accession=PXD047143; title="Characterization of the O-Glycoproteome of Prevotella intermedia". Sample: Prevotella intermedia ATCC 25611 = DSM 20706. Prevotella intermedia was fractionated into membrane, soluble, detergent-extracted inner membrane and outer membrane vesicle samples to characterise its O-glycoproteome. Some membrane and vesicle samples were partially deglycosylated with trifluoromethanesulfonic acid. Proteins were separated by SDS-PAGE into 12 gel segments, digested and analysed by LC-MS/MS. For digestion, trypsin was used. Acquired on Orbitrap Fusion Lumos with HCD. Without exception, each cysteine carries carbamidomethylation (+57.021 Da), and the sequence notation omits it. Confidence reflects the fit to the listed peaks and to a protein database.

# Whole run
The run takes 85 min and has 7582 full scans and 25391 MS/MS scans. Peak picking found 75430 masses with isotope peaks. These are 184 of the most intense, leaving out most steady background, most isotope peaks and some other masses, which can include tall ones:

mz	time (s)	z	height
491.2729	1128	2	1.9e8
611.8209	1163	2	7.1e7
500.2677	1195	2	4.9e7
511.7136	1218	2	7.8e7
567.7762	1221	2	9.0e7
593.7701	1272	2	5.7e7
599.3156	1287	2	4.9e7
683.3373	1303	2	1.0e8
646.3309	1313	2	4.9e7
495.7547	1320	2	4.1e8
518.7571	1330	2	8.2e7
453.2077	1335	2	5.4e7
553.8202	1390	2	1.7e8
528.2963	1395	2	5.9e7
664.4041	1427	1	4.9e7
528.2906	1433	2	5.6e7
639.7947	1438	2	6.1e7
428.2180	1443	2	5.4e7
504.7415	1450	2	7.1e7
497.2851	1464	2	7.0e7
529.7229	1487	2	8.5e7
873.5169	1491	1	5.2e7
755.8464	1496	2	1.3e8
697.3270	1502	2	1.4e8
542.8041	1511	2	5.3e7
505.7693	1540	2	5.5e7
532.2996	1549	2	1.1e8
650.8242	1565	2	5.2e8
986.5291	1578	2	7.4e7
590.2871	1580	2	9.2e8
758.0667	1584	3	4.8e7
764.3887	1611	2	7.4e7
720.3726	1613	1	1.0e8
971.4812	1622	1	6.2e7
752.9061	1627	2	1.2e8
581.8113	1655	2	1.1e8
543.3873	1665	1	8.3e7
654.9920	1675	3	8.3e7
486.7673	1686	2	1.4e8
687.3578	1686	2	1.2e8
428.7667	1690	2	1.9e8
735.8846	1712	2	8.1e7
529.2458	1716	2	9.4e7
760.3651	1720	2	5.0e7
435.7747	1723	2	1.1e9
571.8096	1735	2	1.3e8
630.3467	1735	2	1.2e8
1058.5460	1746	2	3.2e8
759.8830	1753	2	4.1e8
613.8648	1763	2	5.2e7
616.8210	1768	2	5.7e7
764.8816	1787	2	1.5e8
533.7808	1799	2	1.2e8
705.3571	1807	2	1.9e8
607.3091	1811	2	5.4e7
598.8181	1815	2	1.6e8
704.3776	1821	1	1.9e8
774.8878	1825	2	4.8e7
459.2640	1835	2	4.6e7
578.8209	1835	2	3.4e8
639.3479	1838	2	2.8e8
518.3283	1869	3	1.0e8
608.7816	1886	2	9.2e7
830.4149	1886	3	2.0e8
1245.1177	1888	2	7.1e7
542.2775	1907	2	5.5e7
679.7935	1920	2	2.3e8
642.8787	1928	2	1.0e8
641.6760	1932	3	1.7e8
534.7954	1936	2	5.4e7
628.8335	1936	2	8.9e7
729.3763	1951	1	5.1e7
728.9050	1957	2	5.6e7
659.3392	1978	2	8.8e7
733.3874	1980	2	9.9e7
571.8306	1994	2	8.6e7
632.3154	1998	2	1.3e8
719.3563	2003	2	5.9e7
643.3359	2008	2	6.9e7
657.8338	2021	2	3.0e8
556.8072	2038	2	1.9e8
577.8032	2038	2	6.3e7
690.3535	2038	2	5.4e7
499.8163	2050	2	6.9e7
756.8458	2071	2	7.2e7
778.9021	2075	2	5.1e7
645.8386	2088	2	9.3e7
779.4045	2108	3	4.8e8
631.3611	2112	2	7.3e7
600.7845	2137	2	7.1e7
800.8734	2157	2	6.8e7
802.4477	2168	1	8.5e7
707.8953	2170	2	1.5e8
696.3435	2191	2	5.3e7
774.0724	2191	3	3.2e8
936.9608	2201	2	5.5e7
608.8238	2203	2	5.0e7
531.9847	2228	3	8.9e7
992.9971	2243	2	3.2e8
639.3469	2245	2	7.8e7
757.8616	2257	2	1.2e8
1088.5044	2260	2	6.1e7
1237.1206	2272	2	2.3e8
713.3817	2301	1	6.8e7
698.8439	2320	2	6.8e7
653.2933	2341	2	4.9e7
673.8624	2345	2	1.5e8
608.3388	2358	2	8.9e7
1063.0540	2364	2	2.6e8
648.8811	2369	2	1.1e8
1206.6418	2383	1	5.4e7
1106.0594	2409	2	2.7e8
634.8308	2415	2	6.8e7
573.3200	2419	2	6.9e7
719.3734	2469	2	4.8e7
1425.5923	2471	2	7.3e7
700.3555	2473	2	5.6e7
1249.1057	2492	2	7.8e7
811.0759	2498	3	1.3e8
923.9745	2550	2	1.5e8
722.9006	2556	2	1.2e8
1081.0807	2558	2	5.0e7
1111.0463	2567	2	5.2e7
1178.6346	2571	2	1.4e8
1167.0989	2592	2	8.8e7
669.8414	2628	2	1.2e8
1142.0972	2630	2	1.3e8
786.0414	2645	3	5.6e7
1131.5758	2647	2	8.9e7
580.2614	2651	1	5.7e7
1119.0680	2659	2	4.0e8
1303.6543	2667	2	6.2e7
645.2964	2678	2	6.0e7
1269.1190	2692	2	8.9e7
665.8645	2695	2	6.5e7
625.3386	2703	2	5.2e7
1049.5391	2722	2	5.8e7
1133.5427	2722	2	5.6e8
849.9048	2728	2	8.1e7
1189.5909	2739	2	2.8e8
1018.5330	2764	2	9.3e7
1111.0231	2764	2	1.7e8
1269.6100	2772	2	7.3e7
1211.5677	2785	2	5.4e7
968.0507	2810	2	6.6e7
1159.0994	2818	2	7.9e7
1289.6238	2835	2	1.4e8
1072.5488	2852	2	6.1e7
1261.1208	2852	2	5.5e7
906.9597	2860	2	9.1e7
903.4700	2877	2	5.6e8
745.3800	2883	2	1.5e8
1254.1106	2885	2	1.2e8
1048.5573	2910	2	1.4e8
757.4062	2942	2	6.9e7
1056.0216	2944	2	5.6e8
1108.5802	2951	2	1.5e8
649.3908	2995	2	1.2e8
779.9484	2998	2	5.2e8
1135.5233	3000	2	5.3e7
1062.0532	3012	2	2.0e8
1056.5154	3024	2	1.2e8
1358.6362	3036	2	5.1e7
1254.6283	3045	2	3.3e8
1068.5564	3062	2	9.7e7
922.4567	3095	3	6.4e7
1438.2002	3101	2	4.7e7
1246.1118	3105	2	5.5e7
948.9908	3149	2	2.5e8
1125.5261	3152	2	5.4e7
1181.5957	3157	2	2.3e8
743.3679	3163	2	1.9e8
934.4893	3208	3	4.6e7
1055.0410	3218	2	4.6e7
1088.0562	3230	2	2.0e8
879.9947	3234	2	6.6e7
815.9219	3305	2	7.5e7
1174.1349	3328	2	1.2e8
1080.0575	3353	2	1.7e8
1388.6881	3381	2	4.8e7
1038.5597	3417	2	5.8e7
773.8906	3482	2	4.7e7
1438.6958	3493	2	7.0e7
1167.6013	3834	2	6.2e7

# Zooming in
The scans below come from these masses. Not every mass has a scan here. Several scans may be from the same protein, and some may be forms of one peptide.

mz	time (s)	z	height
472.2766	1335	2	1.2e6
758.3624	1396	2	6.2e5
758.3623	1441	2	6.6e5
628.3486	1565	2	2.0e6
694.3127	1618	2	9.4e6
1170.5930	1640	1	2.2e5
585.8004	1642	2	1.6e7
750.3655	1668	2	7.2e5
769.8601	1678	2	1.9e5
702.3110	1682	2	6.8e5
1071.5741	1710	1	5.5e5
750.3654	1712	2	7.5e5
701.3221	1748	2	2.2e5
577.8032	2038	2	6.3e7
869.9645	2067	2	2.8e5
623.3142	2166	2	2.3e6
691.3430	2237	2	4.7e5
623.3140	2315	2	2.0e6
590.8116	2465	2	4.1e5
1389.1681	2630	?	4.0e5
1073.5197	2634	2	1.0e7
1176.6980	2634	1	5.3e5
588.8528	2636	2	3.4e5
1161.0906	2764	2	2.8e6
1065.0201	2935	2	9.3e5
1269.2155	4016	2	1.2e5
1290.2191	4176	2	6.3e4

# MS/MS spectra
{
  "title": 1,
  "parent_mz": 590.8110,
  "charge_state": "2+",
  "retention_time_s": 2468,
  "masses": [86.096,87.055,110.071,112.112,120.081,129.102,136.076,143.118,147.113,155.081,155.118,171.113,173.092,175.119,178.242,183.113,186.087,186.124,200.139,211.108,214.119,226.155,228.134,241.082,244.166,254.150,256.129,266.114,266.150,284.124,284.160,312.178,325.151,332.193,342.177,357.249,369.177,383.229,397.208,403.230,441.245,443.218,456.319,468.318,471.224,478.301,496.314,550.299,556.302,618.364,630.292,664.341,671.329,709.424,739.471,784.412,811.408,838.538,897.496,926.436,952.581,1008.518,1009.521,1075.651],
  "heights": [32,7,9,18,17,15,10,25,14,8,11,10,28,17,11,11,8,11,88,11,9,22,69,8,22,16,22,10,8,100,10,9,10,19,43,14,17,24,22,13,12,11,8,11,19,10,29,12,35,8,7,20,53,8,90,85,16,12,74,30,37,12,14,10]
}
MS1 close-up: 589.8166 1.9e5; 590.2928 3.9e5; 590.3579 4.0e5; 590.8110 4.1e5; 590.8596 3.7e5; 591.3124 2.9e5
Ranked matches:
1) [+26.0157]-EQIIDLMHR (prob. 0.85)
2) anything else (prob. 0.15)
From: UPF0597 protein CLI71_04110 (CLI71_04110, A0A2A6EGP1)
Labelled peaks: 175.119 -> y1 | 312.178 -> y2 | 443.218 -> y3 | 556.302 -> y4 | 671.329 -> y5 | 784.412 -> y6 | 897.496 -> y7 | 284.124 -> b2 | 397.208 -> b3 | 266.114 -> b2-H2O | 256.129 -> a2 | 86.096 -> imm L/I | 110.071 -> imm H

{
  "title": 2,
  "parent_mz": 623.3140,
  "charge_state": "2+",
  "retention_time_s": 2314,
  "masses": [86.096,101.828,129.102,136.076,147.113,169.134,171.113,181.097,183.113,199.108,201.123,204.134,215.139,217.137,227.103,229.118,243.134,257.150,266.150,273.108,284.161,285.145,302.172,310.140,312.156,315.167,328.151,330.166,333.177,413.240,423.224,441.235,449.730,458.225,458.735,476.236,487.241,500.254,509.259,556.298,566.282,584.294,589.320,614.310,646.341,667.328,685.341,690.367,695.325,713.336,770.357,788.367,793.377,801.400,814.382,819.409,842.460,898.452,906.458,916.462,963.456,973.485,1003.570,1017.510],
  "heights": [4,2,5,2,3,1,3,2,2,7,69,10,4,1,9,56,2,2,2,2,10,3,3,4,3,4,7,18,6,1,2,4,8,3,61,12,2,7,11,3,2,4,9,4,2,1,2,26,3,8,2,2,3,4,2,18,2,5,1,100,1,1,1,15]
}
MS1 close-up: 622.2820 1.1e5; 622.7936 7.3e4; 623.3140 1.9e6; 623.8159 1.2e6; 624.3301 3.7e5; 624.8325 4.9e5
Ranked matches:
1) DLTPETLE[+14.0157]EGK (prob. 0.90)
From: UPF0597 protein CLI71_04110 (CLI71_04110, A0A2A6EGP1)
Labelled peaks: 147.113 -> y1 | 204.134 -> y2 | 333.177 -> y3 | 476.236 -> y4 | 589.320 -> y5 | 690.367 -> y6 | 819.409 -> y7 | 916.462 -> y8 | 458.735 -> y8²⁺ | 1017.510 -> y9 | 509.259 -> y9²⁺ | 229.118 -> b2 | 330.166 -> b3 | 129.102 -> y1-H2O | 315.167 -> y3-H2O | 458.225 -> y4-H2O | 801.400 -> y7-H2O | 898.452 -> y8-H2O | 449.730 -> y8-H2O²⁺ | 500.254 -> y9-H2O²⁺ | 312.156 -> b3-H2O | 201.123 -> a2 | 302.172 -> a3 | 614.310 -> p-H2O²⁺ | 171.113 -> int TP-CO | 181.097 -> int TP-H2O | 199.108 -> int TP | 215.139 -> int LT | 227.103 -> int PE | 257.150 -> int LE[+14.0157] | 273.108 -> int E[+14.0157]E | 310.140 -> int TPE-H2O | 328.151 -> int TPE | 441.235 -> int LTPE | 487.241 -> int ETLE[+14.0157] | 584.294 -> int PETLE[+14.0157] | 713.336 -> int PETLE[+14.0157]E | 86.096 -> imm L/I

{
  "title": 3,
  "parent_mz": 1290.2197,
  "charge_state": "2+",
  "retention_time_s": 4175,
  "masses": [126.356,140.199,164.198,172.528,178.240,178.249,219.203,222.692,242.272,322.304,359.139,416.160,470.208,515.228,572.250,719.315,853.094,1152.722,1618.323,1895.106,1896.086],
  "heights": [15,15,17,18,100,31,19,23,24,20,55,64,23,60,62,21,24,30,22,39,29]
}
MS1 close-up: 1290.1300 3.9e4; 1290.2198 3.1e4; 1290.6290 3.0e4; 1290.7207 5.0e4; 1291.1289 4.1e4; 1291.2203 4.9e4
Ranked matches:
1) [+42.0106]-NAMGVGIPGTGM[+15.9949]IGLPIAISLGALIGK (prob. 0.30)
2) [+42.0106]-NAMGVGIP[+15.9949]GTGMIGLPIAISLGALIGK (prob. 0.05)
3) anything else (prob. 0.65)
Too few site-determining ions to place the modification firmly.
From: UPF0597 protein CLI71_04110 (CLI71_04110, A0A2A6EGP1), if the peptide is right
Labelled peaks (best match): 1895.106 -> y20 | 359.139 -> b3 | 416.160 -> b4 | 515.228 -> b5 | 572.250 -> b6

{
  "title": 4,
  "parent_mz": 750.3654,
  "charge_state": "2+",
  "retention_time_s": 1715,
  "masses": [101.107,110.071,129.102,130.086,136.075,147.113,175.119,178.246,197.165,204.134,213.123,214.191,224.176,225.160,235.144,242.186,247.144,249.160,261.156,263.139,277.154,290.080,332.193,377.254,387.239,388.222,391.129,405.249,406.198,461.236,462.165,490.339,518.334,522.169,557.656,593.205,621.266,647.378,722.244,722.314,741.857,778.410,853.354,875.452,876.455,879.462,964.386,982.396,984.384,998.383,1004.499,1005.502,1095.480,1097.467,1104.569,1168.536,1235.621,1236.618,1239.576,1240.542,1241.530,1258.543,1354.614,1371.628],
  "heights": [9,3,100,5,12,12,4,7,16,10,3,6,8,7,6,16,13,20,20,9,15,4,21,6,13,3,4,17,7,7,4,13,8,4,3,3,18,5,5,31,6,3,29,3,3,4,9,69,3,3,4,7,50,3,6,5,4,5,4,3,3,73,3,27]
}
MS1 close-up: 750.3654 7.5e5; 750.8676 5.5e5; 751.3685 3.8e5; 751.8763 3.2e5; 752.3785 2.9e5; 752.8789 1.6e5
Ranked matches:
1) KLYIEMTCEAGGK (prob. 0.99)
From: UPF0597 protein CLI71_04110 (CLI71_04110, A0A2A6EGP1)
Labelled peaks: 147.113 -> y1 | 204.134 -> y2 | 261.156 -> y3 | 332.193 -> y4 | 461.236 -> y5 | 621.266 -> y6 | 722.314 -> y7 | 853.354 -> y8 | 982.396 -> y9 | 1095.480 -> y10 | 1258.543 -> y11 | 1371.628 -> y12 | 242.186 -> b2 | 405.249 -> b3 | 518.334 -> b4 | 647.378 -> b5 | 778.410 -> b6 | 879.462 -> b7 | 1168.536 -> b9 | 1239.576 -> b10 | 129.102 -> y1-H2O | 130.086 -> y1-NH3 | 964.386 -> y9-H2O | 1240.542 -> y11-H2O | 224.176 -> b2-H2O | 225.160 -> b2-NH3 | 387.239 -> b3-H2O | 388.222 -> b3-NH3 | 101.107 -> a1 | 214.191 -> a2 | 377.254 -> a3 | 490.339 -> a4 | 741.857 -> p-NH3²⁺ | 249.160 -> int LY-CO | 277.154 -> int LY | 290.080 -> int CE | 391.129 -> int TCE | 406.198 -> int YIE | 462.165 -> int TCEA | 522.169 -> int EMTC | 136.075 -> imm Y

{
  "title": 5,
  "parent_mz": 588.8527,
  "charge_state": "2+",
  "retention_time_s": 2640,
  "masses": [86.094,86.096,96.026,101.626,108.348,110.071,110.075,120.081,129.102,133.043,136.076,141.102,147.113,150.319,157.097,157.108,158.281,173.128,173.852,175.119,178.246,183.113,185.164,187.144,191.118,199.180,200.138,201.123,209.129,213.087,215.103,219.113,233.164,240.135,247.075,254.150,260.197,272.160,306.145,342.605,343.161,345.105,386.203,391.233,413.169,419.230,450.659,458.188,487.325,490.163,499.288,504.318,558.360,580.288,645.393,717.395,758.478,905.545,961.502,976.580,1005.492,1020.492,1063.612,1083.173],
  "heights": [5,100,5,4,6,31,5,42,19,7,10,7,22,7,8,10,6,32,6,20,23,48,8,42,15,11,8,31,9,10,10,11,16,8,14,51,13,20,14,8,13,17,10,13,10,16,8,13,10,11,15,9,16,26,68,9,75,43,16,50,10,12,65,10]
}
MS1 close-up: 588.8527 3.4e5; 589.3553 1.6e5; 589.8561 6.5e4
Ranked matches:
1) ISAFLSANILK (prob. 0.99)
From: UPF0597 protein CLI71_04110 (CLI71_04110, A0A2A6EGP1)
Labelled peaks: 147.113 -> y1 | 260.197 -> y2 | 487.325 -> y4 | 558.360 -> y5 | 645.393 -> y6 | 758.478 -> y7 | 905.545 -> y8 | 976.580 -> y9 | 1063.612 -> y10 | 201.123 -> b2 | 272.160 -> b3 | 419.230 -> b4 | 129.102 -> y1-H2O | 183.113 -> b2-H2O | 254.150 -> b3-H2O | 173.128 -> a2 | 391.233 -> a4 | 191.118 -> int AF-CO | 219.113 -> int AF | 306.145 -> int SAF | 386.203 -> int LSAN | 86.096 -> imm L/I | 120.081 -> imm F

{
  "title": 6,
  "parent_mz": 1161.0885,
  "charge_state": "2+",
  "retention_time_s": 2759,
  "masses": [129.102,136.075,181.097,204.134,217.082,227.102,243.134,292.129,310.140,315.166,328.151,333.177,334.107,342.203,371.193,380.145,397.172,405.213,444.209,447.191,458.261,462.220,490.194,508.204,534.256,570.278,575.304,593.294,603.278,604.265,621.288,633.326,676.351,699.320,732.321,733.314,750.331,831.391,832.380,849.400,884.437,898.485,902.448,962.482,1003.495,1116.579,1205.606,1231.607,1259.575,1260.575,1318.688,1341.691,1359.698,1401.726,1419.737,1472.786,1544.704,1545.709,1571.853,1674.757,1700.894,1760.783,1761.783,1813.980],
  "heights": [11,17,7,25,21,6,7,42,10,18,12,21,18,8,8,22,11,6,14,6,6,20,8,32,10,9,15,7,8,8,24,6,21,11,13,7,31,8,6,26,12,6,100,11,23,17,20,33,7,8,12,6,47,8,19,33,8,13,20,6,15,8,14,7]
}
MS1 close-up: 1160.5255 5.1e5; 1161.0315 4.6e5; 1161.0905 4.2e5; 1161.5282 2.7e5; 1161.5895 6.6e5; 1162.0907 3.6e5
Ranked matches:
1) SEYQLEVIKDLTPETLEEGK (prob. 0.99)
From: UPF0597 protein CLI71_04110 (CLI71_04110, A0A2A6EGP1)
Labelled peaks: 204.134 -> y2 | 333.177 -> y3 | 462.220 -> y4 | 575.304 -> y5 | 676.351 -> y6 | 902.448 -> y8 | 1003.495 -> y9 | 1116.579 -> y10 | 1231.607 -> y11 | 1359.698 -> y12 | 1472.786 -> y13 | 1571.853 -> y14 | 1700.894 -> y15 | 1813.980 -> y16 | 217.082 -> b2 | 380.145 -> b3 | 508.204 -> b4 | 621.288 -> b5 | 750.331 -> b6 | 849.400 -> b7 | 962.482 -> b8 | 1205.606 -> b10 | 1318.688 -> b11 | 1419.737 -> b12 | 129.102 -> y1-H2O | 315.166 -> y3-H2O | 444.209 -> y4-H2O | 884.437 -> y8-H2O | 1341.691 -> y12-H2O | 898.485 -> y16-H2O²⁺ | 490.194 -> b4-H2O | 603.278 -> b5-H2O | 604.265 -> b5-NH3 | 732.321 -> b6-H2O | 831.391 -> b7-H2O | 832.380 -> b7-NH3 | 1401.726 -> b12-H2O | 593.294 -> a5 | 227.102 -> int PE | 243.134 -> int LE | 292.129 -> int YQ | 310.140 -> int TPE-H2O | 328.151 -> int TPE | 342.203 -> int LEV | 371.193 -> int QLE | 405.213 -> int YQL | 458.261 -> int KDLT | 534.256 -> int EYQL | 570.278 -> int PETLE | 699.320 -> int PETLEE | 136.075 -> imm Y

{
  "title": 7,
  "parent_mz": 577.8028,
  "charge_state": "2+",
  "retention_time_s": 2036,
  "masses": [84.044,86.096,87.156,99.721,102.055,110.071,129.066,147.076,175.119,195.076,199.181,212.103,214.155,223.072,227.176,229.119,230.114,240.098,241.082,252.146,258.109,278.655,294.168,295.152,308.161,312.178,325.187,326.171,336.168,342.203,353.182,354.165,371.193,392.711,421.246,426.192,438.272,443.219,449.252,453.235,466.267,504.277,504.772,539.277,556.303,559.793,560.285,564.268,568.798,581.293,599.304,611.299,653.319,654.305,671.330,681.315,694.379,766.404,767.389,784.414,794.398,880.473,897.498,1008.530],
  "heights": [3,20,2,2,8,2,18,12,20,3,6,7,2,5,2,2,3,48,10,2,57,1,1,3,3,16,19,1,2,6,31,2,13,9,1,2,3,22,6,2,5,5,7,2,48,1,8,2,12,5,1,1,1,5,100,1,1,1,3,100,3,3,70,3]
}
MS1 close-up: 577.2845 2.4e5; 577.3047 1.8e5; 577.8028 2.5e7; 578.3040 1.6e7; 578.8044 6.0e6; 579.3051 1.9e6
Compared with scan 1, the neutral mass is about 26.02 Da lighter. Recurring here: that scan's y1, y2, y3, y4, y5, y6 and y7. Moved by the same mass: that scan's b2 to 258.109, b3 to 371.193.
Ranked matches:
1) EQIIDLMHR (prob. 0.99)
From: UPF0597 protein CLI71_04110 (CLI71_04110, A0A2A6EGP1)
Labelled peaks: 175.119 -> y1 | 312.178 -> y2 | 443.219 -> y3 | 556.303 -> y4 | 278.655 -> y4²⁺ | 671.330 -> y5 | 336.168 -> y5²⁺ | 784.414 -> y6 | 392.711 -> y6²⁺ | 897.498 -> y7 | 449.252 -> y7²⁺ | 258.109 -> b2 | 371.193 -> b3 | 599.304 -> b5 | 294.168 -> y2-H2O | 295.152 -> y2-NH3 | 426.192 -> y3-NH3 | 539.277 -> y4-NH3 | 653.319 -> y5-H2O | 654.305 -> y5-NH3 | 766.404 -> y6-H2O | 767.389 -> y6-NH3 | 880.473 -> y7-NH3 | 1008.530 -> y8-NH3 | 504.277 -> y8-H2O²⁺ | 504.772 -> y8-NH3²⁺ | 240.098 -> b2-H2O | 241.082 -> b2-NH3 | 353.182 -> b3-H2O | 354.165 -> b3-NH3 | 466.267 -> b4-H2O | 581.293 -> b5-H2O | 694.379 -> b6-H2O | 102.055 -> a1 | 230.114 -> a2 | 568.798 -> p-H2O²⁺ | 199.181 -> int II-CO | 227.176 -> int II | 229.119 -> int ID | 342.203 -> int IID | 84.044 -> imm E-H2O | 86.096 -> imm L/I | 110.071 -> imm H

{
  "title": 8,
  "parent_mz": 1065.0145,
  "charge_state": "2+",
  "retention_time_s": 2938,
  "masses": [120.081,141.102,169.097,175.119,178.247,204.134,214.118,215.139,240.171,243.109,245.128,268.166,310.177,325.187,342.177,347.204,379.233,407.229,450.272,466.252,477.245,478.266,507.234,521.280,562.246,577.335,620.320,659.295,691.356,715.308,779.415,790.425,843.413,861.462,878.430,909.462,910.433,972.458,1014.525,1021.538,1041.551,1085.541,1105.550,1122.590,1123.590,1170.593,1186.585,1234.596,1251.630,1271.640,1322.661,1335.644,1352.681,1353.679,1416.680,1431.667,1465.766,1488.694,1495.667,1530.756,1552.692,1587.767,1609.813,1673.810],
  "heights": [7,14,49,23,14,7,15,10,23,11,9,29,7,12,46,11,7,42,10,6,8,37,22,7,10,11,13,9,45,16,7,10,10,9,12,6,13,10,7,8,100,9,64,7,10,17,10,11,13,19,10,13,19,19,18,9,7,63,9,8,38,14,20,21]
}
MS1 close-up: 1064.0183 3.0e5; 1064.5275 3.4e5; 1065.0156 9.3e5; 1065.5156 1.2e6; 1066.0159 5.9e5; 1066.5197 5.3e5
Ranked matches:
1) [-17.0265]-QVVPAVGCTEPM[+15.9949]AVALCTAR (prob. 0.99)
From: UPF0597 protein CLI71_04110 (CLI71_04110, A0A2A6EGP1)
Labelled peaks: 175.119 -> y1 | 347.204 -> y3 | 507.234 -> y4 | 620.320 -> y5 | 691.356 -> y6 | 790.425 -> y7 | 861.462 -> y8 | 1105.550 -> y10 | 1234.596 -> y11 | 1335.644 -> y12 | 1495.667 -> y13 | 1552.692 -> y14 | 910.433 -> y17²⁺ | 310.177 -> b3 | 407.229 -> b4 | 478.266 -> b5 | 577.335 -> b6 | 1041.551 -> y10-CH4SO | 1170.593 -> y11-CH4SO | 1271.640 -> y12-CH4SO | 1431.667 -> y13-CH4SO | 1488.694 -> y14-CH4SO | 1587.767 -> y15-CH4SO | 878.430 -> y17-CH4SO²⁺ | 379.233 -> a4 | 450.272 -> a5 | 268.166 -> int VPA | 325.187 -> int PAVG

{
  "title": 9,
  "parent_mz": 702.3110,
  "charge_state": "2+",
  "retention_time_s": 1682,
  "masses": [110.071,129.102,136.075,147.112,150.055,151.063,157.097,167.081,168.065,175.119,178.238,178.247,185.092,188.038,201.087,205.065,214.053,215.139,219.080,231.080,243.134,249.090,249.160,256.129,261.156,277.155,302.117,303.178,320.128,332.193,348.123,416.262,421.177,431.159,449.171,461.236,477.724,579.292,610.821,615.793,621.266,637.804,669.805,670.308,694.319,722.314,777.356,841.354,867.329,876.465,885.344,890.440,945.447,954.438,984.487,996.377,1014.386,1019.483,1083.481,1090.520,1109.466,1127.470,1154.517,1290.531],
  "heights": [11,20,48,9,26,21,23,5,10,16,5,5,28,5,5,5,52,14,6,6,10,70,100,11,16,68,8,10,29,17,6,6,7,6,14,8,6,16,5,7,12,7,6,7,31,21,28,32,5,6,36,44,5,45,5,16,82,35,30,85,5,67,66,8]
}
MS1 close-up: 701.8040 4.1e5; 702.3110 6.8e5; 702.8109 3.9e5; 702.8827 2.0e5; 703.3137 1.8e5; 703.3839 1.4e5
Against scan 4, this peptide measures about 96.11 Da lighter. Recurring here: that scan's y1, y3, y4, y5, y6 and y7.
Ranked matches:
1) LYIEM[+31.9898]TCEAGGK (prob. 0.90)
From: UPF0597 protein CLI71_04110 (CLI71_04110, A0A2A6EGP1)
Labelled peaks: 147.112 -> y1 | 261.156 -> y3 | 332.193 -> y4 | 461.236 -> y5 | 621.266 -> y6 | 722.314 -> y7 | 885.344 -> y8 | 1014.386 -> y9 | 1127.470 -> y10 | 1290.531 -> y11 | 277.155 -> b2 | 129.102 -> y1-H2O | 867.329 -> y8-H2O | 996.377 -> y9-H2O | 1109.466 -> y10-H2O | 249.160 -> a2 | 136.075 -> imm Y

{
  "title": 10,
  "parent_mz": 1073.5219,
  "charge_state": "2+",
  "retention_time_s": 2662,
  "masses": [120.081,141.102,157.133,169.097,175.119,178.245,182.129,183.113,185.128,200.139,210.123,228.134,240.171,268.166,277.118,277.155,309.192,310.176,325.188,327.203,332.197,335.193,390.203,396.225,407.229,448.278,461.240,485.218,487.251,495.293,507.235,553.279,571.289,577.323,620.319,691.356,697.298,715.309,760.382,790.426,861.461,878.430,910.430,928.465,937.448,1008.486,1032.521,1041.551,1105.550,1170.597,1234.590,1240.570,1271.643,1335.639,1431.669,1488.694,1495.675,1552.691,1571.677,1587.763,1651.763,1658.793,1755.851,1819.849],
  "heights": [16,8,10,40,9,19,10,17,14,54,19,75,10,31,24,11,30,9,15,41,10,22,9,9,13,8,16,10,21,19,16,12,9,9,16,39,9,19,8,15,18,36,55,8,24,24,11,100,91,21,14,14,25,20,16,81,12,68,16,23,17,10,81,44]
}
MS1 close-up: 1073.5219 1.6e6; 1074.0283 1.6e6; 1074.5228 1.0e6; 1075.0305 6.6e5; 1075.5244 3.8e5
Against scan 8, this peptide measures about 17.01 Da heavier. The peaks in common include scan 8's y7, y8, y10, y11, y12, y13, y14 and y17²⁺. Moved by the same mass: that scan's b5 to 495.293.
Ranked matches:
1) QVVPAVGCTEPM[+15.9949]AVALCTAR (prob. 0.99)
From: UPF0597 protein CLI71_04110 (CLI71_04110, A0A2A6EGP1)
Labelled peaks: 175.119 -> y1 | 507.235 -> y4 | 620.319 -> y5 | 691.356 -> y6 | 790.426 -> y7 | 861.461 -> y8 | 1105.550 -> y10 | 553.279 -> y10²⁺ | 1234.590 -> y11 | 1335.639 -> y12 | 1495.675 -> y13 | 1552.691 -> y14 | 1651.763 -> y15 | 1819.849 -> y17 | 910.430 -> y17²⁺ | 228.134 -> b2 | 327.203 -> b3 | 495.293 -> b5 | 1041.551 -> y10-CH4SO | 1170.597 -> y11-CH4SO | 1271.643 -> y12-CH4SO | 1431.669 -> y13-CH4SO | 1488.694 -> y14-CH4SO | 1587.763 -> y15-CH4SO | 878.430 -> y17-CH4SO²⁺ | 210.123 -> b2-H2O | 309.192 -> b3-H2O | 310.176 -> b3-NH3 | 407.229 -> b4-NH3 | 200.139 -> a2 | 141.102 -> int PA-CO | 157.133 -> int AL-CO | 169.097 -> int PA | 185.128 -> int AL | 268.166 -> int VPA | 325.188 -> int PAVG | 485.218 -> int PAVGC
Probably mixed in: TDSQYSYLNTLVATTPENK [z=2] - 487.251 -> y4 | 760.382 -> y7 | 1658.793 -> b15 | 1755.851 -> b16

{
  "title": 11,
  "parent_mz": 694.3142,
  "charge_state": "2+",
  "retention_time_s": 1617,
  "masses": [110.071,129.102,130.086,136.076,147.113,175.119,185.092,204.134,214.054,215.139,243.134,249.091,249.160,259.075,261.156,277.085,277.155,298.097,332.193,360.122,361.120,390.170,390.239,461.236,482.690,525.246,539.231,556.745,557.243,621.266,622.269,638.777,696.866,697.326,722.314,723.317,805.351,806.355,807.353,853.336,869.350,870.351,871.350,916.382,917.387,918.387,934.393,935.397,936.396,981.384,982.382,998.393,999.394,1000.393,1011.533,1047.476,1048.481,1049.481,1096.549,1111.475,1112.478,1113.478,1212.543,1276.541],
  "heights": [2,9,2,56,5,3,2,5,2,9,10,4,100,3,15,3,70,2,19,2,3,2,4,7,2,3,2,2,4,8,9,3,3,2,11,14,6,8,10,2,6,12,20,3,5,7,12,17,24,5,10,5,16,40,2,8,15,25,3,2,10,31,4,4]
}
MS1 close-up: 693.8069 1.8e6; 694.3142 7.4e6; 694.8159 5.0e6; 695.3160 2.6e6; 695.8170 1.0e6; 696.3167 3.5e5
Against scan 9, the neutral mass is about 15.99 Da lighter. Recurring here: scan 9's b2, y1, y3, y4, y5, y6 and y7. Shifted by that mass: scan 9's y8 to 869.350, y9 to 998.393, y10 to 1111.475.
Ranked matches:
1) LYIEM[+15.9949]TCEAGGK (prob. 0.99)
From: UPF0597 protein CLI71_04110 (CLI71_04110, A0A2A6EGP1)
Labelled peaks: 147.113 -> y1 | 204.134 -> y2 | 261.156 -> y3 | 332.193 -> y4 | 461.236 -> y5 | 621.266 -> y6 | 722.314 -> y7 | 869.350 -> y8 | 998.393 -> y9 | 1111.475 -> y10 | 277.155 -> b2 | 390.239 -> b3 | 129.102 -> y1-H2O | 130.086 -> y1-NH3 | 805.351 -> y8-CH4SO | 934.393 -> y9-CH4SO | 1047.476 -> y10-CH4SO | 249.160 -> a2 | 215.139 -> int IE-CO | 243.134 -> int IE | 249.091 -> int M[+15.9949]T | 259.075 -> int EM[+15.9949]-H2O | 277.085 -> int EM[+15.9949] | 361.120 -> int CEA | 390.170 -> int IEM[+15.9949] | 136.076 -> imm Y

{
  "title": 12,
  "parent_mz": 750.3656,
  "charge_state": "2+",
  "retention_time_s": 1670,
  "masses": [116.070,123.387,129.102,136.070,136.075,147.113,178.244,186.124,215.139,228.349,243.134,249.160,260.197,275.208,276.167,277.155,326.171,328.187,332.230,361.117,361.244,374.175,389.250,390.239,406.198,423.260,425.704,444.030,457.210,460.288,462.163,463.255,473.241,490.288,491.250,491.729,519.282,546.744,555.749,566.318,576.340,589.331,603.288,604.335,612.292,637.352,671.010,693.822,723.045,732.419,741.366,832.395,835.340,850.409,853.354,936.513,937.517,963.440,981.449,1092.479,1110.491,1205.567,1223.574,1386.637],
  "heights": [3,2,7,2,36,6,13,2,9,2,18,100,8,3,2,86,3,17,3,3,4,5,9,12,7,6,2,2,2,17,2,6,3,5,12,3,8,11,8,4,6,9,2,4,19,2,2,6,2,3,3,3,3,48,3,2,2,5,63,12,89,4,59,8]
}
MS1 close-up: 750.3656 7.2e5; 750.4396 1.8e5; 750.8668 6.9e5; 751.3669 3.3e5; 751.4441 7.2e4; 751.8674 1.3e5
Against scan 9, the neutral mass is about 96.11 Da heavier. Shared peaks include that scan's b2 and y1. Shifted by that mass: scan 9's y8 to 981.449 (y9 here), y9 to 1110.491 (y10 here), y10 to 1223.574 (y11 here), y11 to 1386.637 (y12 here).
Ranked matches:
1) LYIEMTCEAGGKK (prob. 0.99)
From: UPF0597 protein CLI71_04110 (CLI71_04110, A0A2A6EGP1)
Labelled peaks: 147.113 -> y1 | 275.208 -> y2 | 332.230 -> y3 | 389.250 -> y4 | 460.288 -> y5 | 589.331 -> y6 | 850.409 -> y8 | 425.704 -> y8²⁺ | 981.449 -> y9 | 1110.491 -> y10 | 555.749 -> y10²⁺ | 1223.574 -> y11 | 612.292 -> y11²⁺ | 1386.637 -> y12 | 693.822 -> y12²⁺ | 277.155 -> b2 | 390.239 -> b3 | 519.282 -> b4 | 129.102 -> y1-H2O | 832.395 -> y8-H2O | 963.440 -> y9-H2O | 1092.479 -> y10-H2O | 546.744 -> y10-H2O²⁺ | 1205.567 -> y11-H2O | 603.288 -> y11-H2O²⁺ | 249.160 -> a2 | 741.366 -> p-H2O²⁺ | 186.124 -> int GK | 215.139 -> int IE-CO | 243.134 -> int IE | 361.117 -> int CEA | 374.175 -> int IEM | 406.198 -> int YIE | 462.163 -> int TCEA | 136.075 -> imm Y

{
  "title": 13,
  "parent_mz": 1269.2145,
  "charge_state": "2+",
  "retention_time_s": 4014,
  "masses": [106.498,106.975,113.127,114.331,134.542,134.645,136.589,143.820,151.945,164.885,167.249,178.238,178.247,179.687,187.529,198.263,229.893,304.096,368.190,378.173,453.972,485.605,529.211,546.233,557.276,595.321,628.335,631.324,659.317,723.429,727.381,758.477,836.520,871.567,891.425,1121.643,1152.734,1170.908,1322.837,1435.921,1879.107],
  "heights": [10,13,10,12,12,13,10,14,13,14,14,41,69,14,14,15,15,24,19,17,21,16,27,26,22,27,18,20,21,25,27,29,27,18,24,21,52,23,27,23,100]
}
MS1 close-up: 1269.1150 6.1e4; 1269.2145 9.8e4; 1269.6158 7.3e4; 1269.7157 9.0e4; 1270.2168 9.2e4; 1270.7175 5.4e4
Ranked matches:
1) NAM[+15.9949]GVGIPGTGMIGLPIAISLGALIGK (prob. 0.90)
From: UPF0597 protein CLI71_04110 (CLI71_04110, A0A2A6EGP1)
Labelled peaks: 758.477 -> y8 | 871.567 -> y9 | 1152.734 -> y12 | 1322.837 -> y14 | 1435.921 -> y15 | 1879.107 -> y20 | 546.233 -> b6 | 659.317 -> b7 | 529.211 -> b6-NH3 | 595.321 -> b7-CH4SO | 631.324 -> a7 | 557.276 -> int PGTGMI

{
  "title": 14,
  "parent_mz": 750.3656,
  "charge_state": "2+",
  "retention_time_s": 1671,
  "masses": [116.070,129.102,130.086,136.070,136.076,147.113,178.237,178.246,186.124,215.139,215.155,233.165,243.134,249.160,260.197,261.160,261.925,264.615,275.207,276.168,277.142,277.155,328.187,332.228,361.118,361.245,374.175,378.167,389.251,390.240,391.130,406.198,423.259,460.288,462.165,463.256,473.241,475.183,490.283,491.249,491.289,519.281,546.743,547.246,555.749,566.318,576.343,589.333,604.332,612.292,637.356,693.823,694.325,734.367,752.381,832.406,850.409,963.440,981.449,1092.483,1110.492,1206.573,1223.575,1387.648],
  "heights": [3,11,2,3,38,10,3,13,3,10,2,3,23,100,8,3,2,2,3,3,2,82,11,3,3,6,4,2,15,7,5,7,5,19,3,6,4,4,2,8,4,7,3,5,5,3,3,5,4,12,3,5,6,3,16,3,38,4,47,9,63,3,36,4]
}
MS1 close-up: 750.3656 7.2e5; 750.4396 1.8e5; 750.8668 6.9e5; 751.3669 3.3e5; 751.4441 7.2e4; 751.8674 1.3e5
The same precursor as scan 12 and at about the same time. Recurring here: that scan's y6, y8, y9, y10, y10²⁺, y11, y11²⁺ and y12²⁺.
Ranked matches:
1) LYIEMTCEAGGKK (prob. 0.99)
From: UPF0597 protein CLI71_04110 (CLI71_04110, A0A2A6EGP1)
Labelled peaks: 147.113 -> y1 | 275.207 -> y2 | 332.228 -> y3 | 389.251 -> y4 | 460.288 -> y5 | 589.333 -> y6 | 850.409 -> y8 | 981.449 -> y9 | 1110.492 -> y10 | 555.749 -> y10²⁺ | 1223.575 -> y11 | 612.292 -> y11²⁺ | 693.823 -> y12²⁺ | 277.155 -> b2 | 390.240 -> b3 | 519.281 -> b4 | 129.102 -> y1-H2O | 130.086 -> y1-NH3 | 832.406 -> y8-H2O | 963.440 -> y9-H2O | 1092.483 -> y10-H2O | 546.743 -> y10-H2O²⁺ | 249.160 -> a2 | 491.289 -> a4 | 186.124 -> int GK | 215.139 -> int IE-CO | 243.134 -> int IE | 361.118 -> int CEA | 374.175 -> int IEM | 391.130 -> int TCE | 406.198 -> int YIE | 462.165 -> int TCEA | 136.076 -> imm Y | 694.325 -> y12²⁺+i

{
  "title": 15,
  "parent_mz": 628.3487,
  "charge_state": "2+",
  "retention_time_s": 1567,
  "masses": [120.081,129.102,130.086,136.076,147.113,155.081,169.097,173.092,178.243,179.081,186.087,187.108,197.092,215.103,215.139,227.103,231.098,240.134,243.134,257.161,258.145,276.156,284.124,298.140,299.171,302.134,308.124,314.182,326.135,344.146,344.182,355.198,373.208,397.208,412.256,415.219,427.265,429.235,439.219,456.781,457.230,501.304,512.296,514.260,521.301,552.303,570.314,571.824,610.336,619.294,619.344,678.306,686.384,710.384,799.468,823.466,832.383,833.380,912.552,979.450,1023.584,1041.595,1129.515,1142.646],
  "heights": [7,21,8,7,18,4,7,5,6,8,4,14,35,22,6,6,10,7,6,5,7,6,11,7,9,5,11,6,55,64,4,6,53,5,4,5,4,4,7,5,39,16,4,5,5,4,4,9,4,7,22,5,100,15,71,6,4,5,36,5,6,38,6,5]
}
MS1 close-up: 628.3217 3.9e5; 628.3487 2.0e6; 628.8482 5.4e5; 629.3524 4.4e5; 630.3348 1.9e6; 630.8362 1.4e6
Ranked matches:
1) [+42.0106]-ATELLGQKPEK (prob. 0.85)
2) anything else (prob. 0.15)
From: UPF0597 protein CLI71_04110 (CLI71_04110, A0A2A6EGP1)
Labelled peaks: 147.113 -> y1 | 276.156 -> y2 | 373.208 -> y3 | 501.304 -> y4 | 686.384 -> y6 | 799.468 -> y7 | 912.552 -> y8 | 456.781 -> y8²⁺ | 1041.595 -> y9 | 521.301 -> y9²⁺ | 1142.646 -> y10 | 571.824 -> y10²⁺ | 215.103 -> b2 | 344.146 -> b3 | 457.230 -> b4 | 570.314 -> b5 | 129.102 -> y1-H2O | 130.086 -> y1-NH3 | 258.145 -> y2-H2O | 355.198 -> y3-H2O | 1023.584 -> y9-H2O | 512.296 -> y9-H2O²⁺ | 197.092 -> b2-H2O | 326.135 -> b3-H2O | 439.219 -> b4-H2O | 552.303 -> b5-H2O | 187.108 -> a2 | 429.235 -> a4 | 619.344 -> p-H2O²⁺ | 186.087 -> int GQ | 215.139 -> int EL-CO | 227.103 -> int PE | 231.098 -> int TE | 243.134 -> int EL | 257.161 -> int QK | 299.171 -> int LGQ | 314.182 -> int GQK | 344.182 -> int TEL | 412.256 -> int LLGQ | 427.265 -> int LGQK

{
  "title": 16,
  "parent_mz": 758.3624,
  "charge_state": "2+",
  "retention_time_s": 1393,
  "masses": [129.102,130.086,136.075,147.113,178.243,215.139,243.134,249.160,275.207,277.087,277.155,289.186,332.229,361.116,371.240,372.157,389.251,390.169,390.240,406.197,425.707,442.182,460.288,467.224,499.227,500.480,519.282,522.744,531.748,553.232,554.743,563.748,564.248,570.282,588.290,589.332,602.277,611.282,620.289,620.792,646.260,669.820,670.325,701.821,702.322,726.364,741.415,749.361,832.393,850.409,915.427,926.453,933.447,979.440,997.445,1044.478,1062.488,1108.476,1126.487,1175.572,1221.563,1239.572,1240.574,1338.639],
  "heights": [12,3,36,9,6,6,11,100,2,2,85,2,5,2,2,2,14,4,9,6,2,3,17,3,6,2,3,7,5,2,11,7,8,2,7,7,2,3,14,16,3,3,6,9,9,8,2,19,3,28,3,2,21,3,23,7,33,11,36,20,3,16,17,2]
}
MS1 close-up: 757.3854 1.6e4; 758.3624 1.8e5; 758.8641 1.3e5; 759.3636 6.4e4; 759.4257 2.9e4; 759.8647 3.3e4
Relative to scan 12, the neutral mass is about 15.99 Da heavier. Recurring here: scan 12's y1, y2, y3, y4, y5, y6, y8 and y8²⁺. Shifted by that mass, divided by the ion's charge: that scan's y9 to 997.445, y10 to 1126.487, y10²⁺ to 563.748, y11 to 1239.572, y11²⁺ to 620.289.
Ranked matches:
1) LYIEM[+15.9949]TCEAGGKK (prob. 0.99)
From: UPF0597 protein CLI71_04110 (CLI71_04110, A0A2A6EGP1)
Labelled peaks: 147.113 -> y1 | 275.207 -> y2 | 332.229 -> y3 | 389.251 -> y4 | 460.288 -> y5 | 589.332 -> y6 | 749.361 -> y7 | 850.409 -> y8 | 425.707 -> y8²⁺ | 997.445 -> y9 | 499.227 -> y9²⁺ | 1126.487 -> y10 | 563.748 -> y10²⁺ | 1239.572 -> y11 | 620.289 -> y11²⁺ | 701.821 -> y12²⁺ | 277.155 -> b2 | 390.240 -> b3 | 519.282 -> b4 | 129.102 -> y1-H2O | 130.086 -> y1-NH3 | 371.240 -> y4-H2O | 832.393 -> y8-H2O | 933.447 -> y9-CH4SO | 979.440 -> y9-H2O | 467.224 -> y9-CH4SO²⁺ | 1062.488 -> y10-CH4SO | 1108.476 -> y10-H2O | 531.748 -> y10-CH4SO²⁺ | 554.743 -> y10-H2O²⁺ | 1175.572 -> y11-CH4SO | 1221.563 -> y11-H2O | 588.290 -> y11-CH4SO²⁺ | 611.282 -> y11-H2O²⁺ | 1338.639 -> y12-CH4SO | 669.820 -> y12-CH4SO²⁺ | 249.160 -> a2 | 726.364 -> p-CH4SO²⁺ | 215.139 -> int IE-CO | 243.134 -> int IE | 277.087 -> int EM[+15.9949] | 361.116 -> int CEA | 372.157 -> int IEM[+15.9949]-H2O | 390.169 -> int IEM[+15.9949] | 406.197 -> int YIE | 553.232 -> int YIEM[+15.9949] | 136.075 -> imm Y | 564.248 -> y10²⁺+i | 620.792 -> y11²⁺+i | 702.322 -> y12²⁺+i | 1240.574 -> y11+i

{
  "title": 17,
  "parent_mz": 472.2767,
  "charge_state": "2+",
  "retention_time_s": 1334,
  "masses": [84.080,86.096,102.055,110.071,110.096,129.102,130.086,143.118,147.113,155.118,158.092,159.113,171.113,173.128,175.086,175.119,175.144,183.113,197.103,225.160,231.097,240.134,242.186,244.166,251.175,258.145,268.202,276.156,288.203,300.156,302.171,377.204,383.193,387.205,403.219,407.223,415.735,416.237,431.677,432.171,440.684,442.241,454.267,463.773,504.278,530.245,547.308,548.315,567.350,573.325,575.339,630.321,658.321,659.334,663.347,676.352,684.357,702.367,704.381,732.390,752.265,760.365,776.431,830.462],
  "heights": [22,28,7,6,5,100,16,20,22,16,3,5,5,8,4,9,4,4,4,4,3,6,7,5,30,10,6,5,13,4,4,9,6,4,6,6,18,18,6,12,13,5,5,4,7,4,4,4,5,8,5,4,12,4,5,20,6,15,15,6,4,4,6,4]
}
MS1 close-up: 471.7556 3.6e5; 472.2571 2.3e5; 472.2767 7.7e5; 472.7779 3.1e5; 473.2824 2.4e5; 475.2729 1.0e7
Ranked matches: unidentified

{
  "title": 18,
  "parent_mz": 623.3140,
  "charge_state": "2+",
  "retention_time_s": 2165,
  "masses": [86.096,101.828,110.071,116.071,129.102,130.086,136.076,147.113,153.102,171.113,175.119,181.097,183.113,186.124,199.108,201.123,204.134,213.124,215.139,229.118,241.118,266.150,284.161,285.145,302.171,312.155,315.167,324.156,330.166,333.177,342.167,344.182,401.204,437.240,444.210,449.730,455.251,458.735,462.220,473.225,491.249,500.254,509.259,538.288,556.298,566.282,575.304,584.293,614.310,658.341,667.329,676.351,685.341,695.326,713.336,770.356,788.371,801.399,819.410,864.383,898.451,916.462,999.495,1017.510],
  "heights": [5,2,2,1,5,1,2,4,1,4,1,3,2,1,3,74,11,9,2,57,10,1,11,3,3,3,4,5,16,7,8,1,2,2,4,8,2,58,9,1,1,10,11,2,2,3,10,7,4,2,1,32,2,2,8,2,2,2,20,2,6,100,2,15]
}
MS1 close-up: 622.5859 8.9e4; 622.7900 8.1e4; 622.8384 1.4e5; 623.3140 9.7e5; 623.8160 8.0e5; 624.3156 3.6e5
The same precursor as scan 2, but 2 min earlier. A modification may sit on another residue here, which would move the fragments between the two sites. Recurring here: scan 2's y1, y2, y3, y7, y8, y8²⁺, y9 and y9²⁺.
Ranked matches:
1) DLTPE[+14.0157]TLEEGK (prob. 0.90)
From: UPF0597 protein CLI71_04110 (CLI71_04110, A0A2A6EGP1)
Labelled peaks: 147.113 -> y1 | 204.134 -> y2 | 333.177 -> y3 | 462.220 -> y4 | 575.304 -> y5 | 676.351 -> y6 | 819.410 -> y7 | 916.462 -> y8 | 458.735 -> y8²⁺ | 1017.510 -> y9 | 509.259 -> y9²⁺ | 229.118 -> b2 | 330.166 -> b3 | 129.102 -> y1-H2O | 130.086 -> y1-NH3 | 186.124 -> y2-H2O | 315.167 -> y3-H2O | 444.210 -> y4-H2O | 658.341 -> y6-H2O | 801.399 -> y7-H2O | 401.204 -> y7-H2O²⁺ | 898.451 -> y8-H2O | 449.730 -> y8-H2O²⁺ | 999.495 -> y9-H2O | 500.254 -> y9-H2O²⁺ | 312.155 -> b3-H2O | 201.123 -> a2 | 302.171 -> a3 | 614.310 -> p-H2O²⁺ | 171.113 -> int TP-CO | 181.097 -> int TP-H2O | 199.108 -> int TP | 213.124 -> int PE[+14.0157]-CO | 215.139 -> int LT | 241.118 -> int PE[+14.0157] | 324.156 -> int TPE[+14.0157]-H2O | 342.167 -> int TPE[+14.0157] | 344.182 -> int TLE | 455.251 -> int LTPE[+14.0157] | 473.225 -> int TLEE | 584.293 -> int PE[+14.0157]TLE | 713.336 -> int PE[+14.0157]TLEE | 86.096 -> imm L/I

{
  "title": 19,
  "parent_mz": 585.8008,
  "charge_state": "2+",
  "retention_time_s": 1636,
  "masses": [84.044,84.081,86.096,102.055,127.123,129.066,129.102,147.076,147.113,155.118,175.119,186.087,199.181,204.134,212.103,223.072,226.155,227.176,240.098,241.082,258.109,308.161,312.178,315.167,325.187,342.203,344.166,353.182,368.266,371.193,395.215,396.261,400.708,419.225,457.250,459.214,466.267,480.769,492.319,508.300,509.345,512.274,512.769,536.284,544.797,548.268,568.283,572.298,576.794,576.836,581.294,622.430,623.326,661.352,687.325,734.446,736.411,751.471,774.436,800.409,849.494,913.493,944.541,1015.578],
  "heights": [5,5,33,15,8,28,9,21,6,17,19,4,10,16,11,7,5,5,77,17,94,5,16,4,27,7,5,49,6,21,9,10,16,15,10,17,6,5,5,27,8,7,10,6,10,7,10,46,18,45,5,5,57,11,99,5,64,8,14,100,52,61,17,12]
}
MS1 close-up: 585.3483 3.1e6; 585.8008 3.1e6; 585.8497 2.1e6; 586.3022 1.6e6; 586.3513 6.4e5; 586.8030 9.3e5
Compared with scan 7, this peptide measures about 16.00 Da heavier. Shared peaks include scan 7's b2, b3, y1 and y2. Moved by the same mass, divided by the ion's charge: that scan's y3 to 459.214, y4 to 572.298, y5 to 687.325, y5²⁺ to 344.166, y6 to 800.409.
Ranked matches:
1) EQIIDLM[+15.9949]HR (prob. 0.99)
From: UPF0597 protein CLI71_04110 (CLI71_04110, A0A2A6EGP1)
Labelled peaks: 175.119 -> y1 | 312.178 -> y2 | 459.214 -> y3 | 572.298 -> y4 | 687.325 -> y5 | 344.166 -> y5²⁺ | 800.409 -> y6 | 400.708 -> y6²⁺ | 913.493 -> y7 | 457.250 -> y7²⁺ | 258.109 -> b2 | 371.193 -> b3 | 395.215 -> y3-CH4SO | 508.300 -> y4-CH4SO | 623.326 -> y5-CH4SO | 736.411 -> y6-CH4SO | 849.494 -> y7-CH4SO | 512.274 -> y8-H2O²⁺ | 512.769 -> y8-NH3²⁺ | 240.098 -> b2-H2O | 241.082 -> b2-NH3 | 353.182 -> b3-H2O | 466.267 -> b4-H2O | 581.294 -> b5-H2O | 102.055 -> a1 | 576.794 -> p-H2O²⁺ | 199.181 -> int II-CO | 227.176 -> int II | 342.203 -> int IID | 84.044 -> imm E-H2O | 86.096 -> imm L/I

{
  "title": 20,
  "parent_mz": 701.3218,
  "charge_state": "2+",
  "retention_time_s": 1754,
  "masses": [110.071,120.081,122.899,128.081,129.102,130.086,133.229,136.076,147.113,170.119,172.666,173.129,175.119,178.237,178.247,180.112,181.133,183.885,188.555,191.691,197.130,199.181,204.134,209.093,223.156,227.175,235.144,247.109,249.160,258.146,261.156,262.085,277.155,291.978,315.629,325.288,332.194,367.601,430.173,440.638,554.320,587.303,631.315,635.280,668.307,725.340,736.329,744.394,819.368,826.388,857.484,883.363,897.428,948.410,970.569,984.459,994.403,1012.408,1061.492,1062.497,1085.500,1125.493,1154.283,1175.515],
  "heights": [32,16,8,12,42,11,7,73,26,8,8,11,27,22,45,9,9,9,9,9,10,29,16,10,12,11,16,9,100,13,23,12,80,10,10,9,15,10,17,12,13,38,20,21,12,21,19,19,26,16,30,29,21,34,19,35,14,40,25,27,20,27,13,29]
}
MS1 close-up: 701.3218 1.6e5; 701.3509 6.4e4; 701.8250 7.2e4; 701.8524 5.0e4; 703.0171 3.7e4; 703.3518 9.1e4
Compared with scan 11, the neutral mass is about 14.02 Da heavier. The peaks in common include scan 11's b2, y1, y2, y3 and y4. Moved by the same mass: scan 11's y6 to 635.280, y7 to 736.329, y8 to 883.363, y9 to 1012.408, y10 to 1125.493.
Ranked matches:
1) LYIEM[+15.9949]TCE[+14.0157]AGGK (prob. 0.90)
From: UPF0597 protein CLI71_04110 (CLI71_04110, A0A2A6EGP1)
Labelled peaks: 147.113 -> y1 | 204.134 -> y2 | 261.156 -> y3 | 332.194 -> y4 | 635.280 -> y6 | 736.329 -> y7 | 883.363 -> y8 | 1012.408 -> y9 | 1125.493 -> y10 | 277.155 -> b2 | 129.102 -> y1-H2O | 130.086 -> y1-NH3 | 819.368 -> y8-CH4SO | 948.410 -> y9-CH4SO | 994.403 -> y9-H2O | 1061.492 -> y10-CH4SO | 249.160 -> a2 | 136.076 -> imm Y | 1062.497 -> y10-CH4SO+i

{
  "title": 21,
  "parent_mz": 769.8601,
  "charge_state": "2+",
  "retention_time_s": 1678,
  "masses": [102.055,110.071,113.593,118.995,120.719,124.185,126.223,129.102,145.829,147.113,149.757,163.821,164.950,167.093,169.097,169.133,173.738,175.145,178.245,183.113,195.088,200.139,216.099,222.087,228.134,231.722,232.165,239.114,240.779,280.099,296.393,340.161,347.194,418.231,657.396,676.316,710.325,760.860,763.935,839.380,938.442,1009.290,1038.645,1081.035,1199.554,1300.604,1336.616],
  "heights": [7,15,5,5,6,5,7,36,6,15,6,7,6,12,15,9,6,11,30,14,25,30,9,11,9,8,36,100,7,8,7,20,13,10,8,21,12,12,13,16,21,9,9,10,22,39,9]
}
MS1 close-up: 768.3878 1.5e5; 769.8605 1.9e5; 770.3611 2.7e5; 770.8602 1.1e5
Ranked matches:
1) THTNFVYEEVDGK (prob. 0.99)
From: a variant or close relative of UPF0597 protein CLI71_04110 (CLI71_04110, A0A2A6EGP1)
Labelled peaks: 147.113 -> y1 | 418.231 -> y4 | 676.316 -> y6 | 839.380 -> y7 | 938.442 -> y8 | 1199.554 -> y10 | 1300.604 -> y11 | 239.114 -> b2 | 340.161 -> b3 | 129.102 -> y1-H2O | 710.325 -> y12-H2O²⁺ | 760.860 -> p-H2O²⁺ | 216.099 -> int TN | 102.055 -> imm E | 110.071 -> imm H

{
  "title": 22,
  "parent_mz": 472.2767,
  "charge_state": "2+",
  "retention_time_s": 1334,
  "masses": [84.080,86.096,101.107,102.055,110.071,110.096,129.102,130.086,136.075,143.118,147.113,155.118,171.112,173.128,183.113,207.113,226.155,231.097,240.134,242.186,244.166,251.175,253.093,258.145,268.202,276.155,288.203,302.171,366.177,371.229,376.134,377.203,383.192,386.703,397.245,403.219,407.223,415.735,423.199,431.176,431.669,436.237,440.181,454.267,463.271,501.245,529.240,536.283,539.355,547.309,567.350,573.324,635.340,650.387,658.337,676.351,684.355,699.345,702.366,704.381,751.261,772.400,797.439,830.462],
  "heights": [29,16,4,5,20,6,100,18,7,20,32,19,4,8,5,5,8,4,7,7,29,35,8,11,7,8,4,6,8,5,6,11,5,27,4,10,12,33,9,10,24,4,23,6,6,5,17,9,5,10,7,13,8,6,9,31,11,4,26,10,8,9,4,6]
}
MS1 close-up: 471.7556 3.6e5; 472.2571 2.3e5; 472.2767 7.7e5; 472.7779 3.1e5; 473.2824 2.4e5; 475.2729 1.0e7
Ranked matches: none found

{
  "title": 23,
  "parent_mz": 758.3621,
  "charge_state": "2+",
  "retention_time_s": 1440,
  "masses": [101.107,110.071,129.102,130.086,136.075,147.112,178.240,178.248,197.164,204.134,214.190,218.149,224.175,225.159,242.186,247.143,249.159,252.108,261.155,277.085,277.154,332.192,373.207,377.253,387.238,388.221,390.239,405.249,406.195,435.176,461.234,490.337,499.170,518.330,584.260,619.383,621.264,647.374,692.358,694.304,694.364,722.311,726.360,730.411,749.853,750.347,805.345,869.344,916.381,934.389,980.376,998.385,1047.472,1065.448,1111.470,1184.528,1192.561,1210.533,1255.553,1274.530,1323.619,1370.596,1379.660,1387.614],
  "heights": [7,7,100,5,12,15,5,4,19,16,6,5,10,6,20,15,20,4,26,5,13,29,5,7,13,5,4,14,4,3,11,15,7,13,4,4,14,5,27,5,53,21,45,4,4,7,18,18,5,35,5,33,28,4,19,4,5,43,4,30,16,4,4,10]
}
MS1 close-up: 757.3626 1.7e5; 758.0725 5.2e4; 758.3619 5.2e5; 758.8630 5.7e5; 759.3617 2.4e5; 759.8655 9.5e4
Compared with scan 4, the neutral mass is about 15.99 Da heavier. The peaks in common include that scan's b5, y1, y2, y3, y4, y5, y6 and y7. Moved by the same mass: scan 4's b9 to 1184.528, b10 to 1255.553, y8 to 869.344, y9 to 998.385, y10 to 1111.470.
Ranked matches:
1) KLYIEM[+15.9949]TCEAGGK (prob. 0.99)
From: UPF0597 protein CLI71_04110 (CLI71_04110, A0A2A6EGP1)
Labelled peaks: 147.112 -> y1 | 204.134 -> y2 | 261.155 -> y3 | 332.192 -> y4 | 461.234 -> y5 | 621.264 -> y6 | 722.311 -> y7 | 869.344 -> y8 | 435.176 -> y8²⁺ | 998.385 -> y9 | 1111.470 -> y10 | 1274.530 -> y11 | 1387.614 -> y12 | 242.186 -> b2 | 405.249 -> b3 | 518.330 -> b4 | 647.374 -> b5 | 1184.528 -> b9 | 1255.553 -> b10 | 129.102 -> y1-H2O | 130.086 -> y1-NH3 | 805.345 -> y8-CH4SO | 934.389 -> y9-CH4SO | 980.376 -> y9-H2O | 1047.472 -> y10-CH4SO | 1210.533 -> y11-CH4SO | 1323.619 -> y12-CH4SO | 1370.596 -> y12-NH3 | 224.175 -> b2-H2O | 225.159 -> b2-NH3 | 387.238 -> b3-H2O | 388.221 -> b3-NH3 | 730.411 -> b6-CH4SO | 584.260 -> b9-NH3²⁺ | 101.107 -> a1 | 214.190 -> a2 | 377.253 -> a3 | 490.337 -> a4 | 619.383 -> a5 | 726.360 -> p-CH4SO²⁺ | 749.853 -> p-NH3²⁺ | 249.159 -> int LY-CO | 277.085 -> int EM[+15.9949] | 277.154 -> int LY | 390.239 -> int LYI | 406.195 -> int YIE | 136.075 -> imm Y

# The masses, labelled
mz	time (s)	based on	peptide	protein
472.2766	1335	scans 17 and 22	unlabelled	-
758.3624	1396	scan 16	LYIEM[+15.9949]TCEAGGKK	UPF0597 protein CLI71_04110 (A0A2A6EGP1)
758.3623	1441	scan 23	KLYIEM[+15.9949]TCEAGGK	UPF0597 protein CLI71_04110 (A0A2A6EGP1)
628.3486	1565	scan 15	[+42.0106]-ATELLGQKPEK	UPF0597 protein CLI71_04110 (A0A2A6EGP1)
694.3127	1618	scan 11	LYIEM[+15.9949]TCEAGGK	UPF0597 protein CLI71_04110 (A0A2A6EGP1)
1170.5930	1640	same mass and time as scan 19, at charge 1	EQIIDLM[+15.9949]HR	UPF0597 protein CLI71_04110 (A0A2A6EGP1)
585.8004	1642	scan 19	EQIIDLM[+15.9949]HR	UPF0597 protein CLI71_04110 (A0A2A6EGP1)
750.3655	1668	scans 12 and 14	LYIEMTCEAGGKK	UPF0597 protein CLI71_04110 (A0A2A6EGP1)
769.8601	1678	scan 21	THTNFVYEEVDGK	a variant or close relative of UPF0597 protein CLI71_04110 (A0A2A6EGP1)
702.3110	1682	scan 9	LYIEM[+31.9898]TCEAGGK	UPF0597 protein CLI71_04110 (A0A2A6EGP1)
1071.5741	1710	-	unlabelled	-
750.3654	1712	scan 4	KLYIEMTCEAGGK	UPF0597 protein CLI71_04110 (A0A2A6EGP1)
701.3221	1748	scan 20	LYIEM[+15.9949]TCE[+14.0157]AGGK	UPF0597 protein CLI71_04110 (A0A2A6EGP1)
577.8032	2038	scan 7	EQIIDLMHR	UPF0597 protein CLI71_04110 (A0A2A6EGP1)
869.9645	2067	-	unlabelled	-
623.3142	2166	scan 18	DLTPE[+14.0157]TLEEGK	UPF0597 protein CLI71_04110 (A0A2A6EGP1)
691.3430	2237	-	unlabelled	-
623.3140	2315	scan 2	DLTPETLE[+14.0157]EGK	UPF0597 protein CLI71_04110 (A0A2A6EGP1)
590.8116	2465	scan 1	[+26.0157]-EQIIDLMHR	UPF0597 protein CLI71_04110 (A0A2A6EGP1)
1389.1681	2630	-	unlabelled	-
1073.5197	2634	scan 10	QVVPAVGCTEPM[+15.9949]AVALCTAR	UPF0597 protein CLI71_04110 (A0A2A6EGP1)
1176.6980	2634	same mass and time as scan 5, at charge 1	ISAFLSANILK	UPF0597 protein CLI71_04110 (A0A2A6EGP1)
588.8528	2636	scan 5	ISAFLSANILK	UPF0597 protein CLI71_04110 (A0A2A6EGP1)
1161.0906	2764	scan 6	SEYQLEVIKDLTPETLEEGK	UPF0597 protein CLI71_04110 (A0A2A6EGP1)
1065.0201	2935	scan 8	[-17.0265]-QVVPAVGCTEPM[+15.9949]AVALCTAR	UPF0597 protein CLI71_04110 (A0A2A6EGP1)
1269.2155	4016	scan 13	NAM[+15.9949]GVGIPGTGMIGLPIAISLGALIGK	UPF0597 protein CLI71_04110 (A0A2A6EGP1)
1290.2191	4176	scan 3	[+42.0106]-NAMGVGIPGTGM[+15.9949]IGLPIAISLGALIGK (only a guess)	UPF0597 protein CLI71_04110 (A0A2A6EGP1), if the peptide is right

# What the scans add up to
- Scans 1, 2, 4, 5, 6, 7, 8, 9, 10, 11, 12, 13, 14, 15, 16, 18, 19, 20, 21 and 23: 11 peptides of UPF0597 protein CLI71_04110 (CLI71_04110, A0A2A6EGP1) or of its close relatives. Scan 3 may belong here too.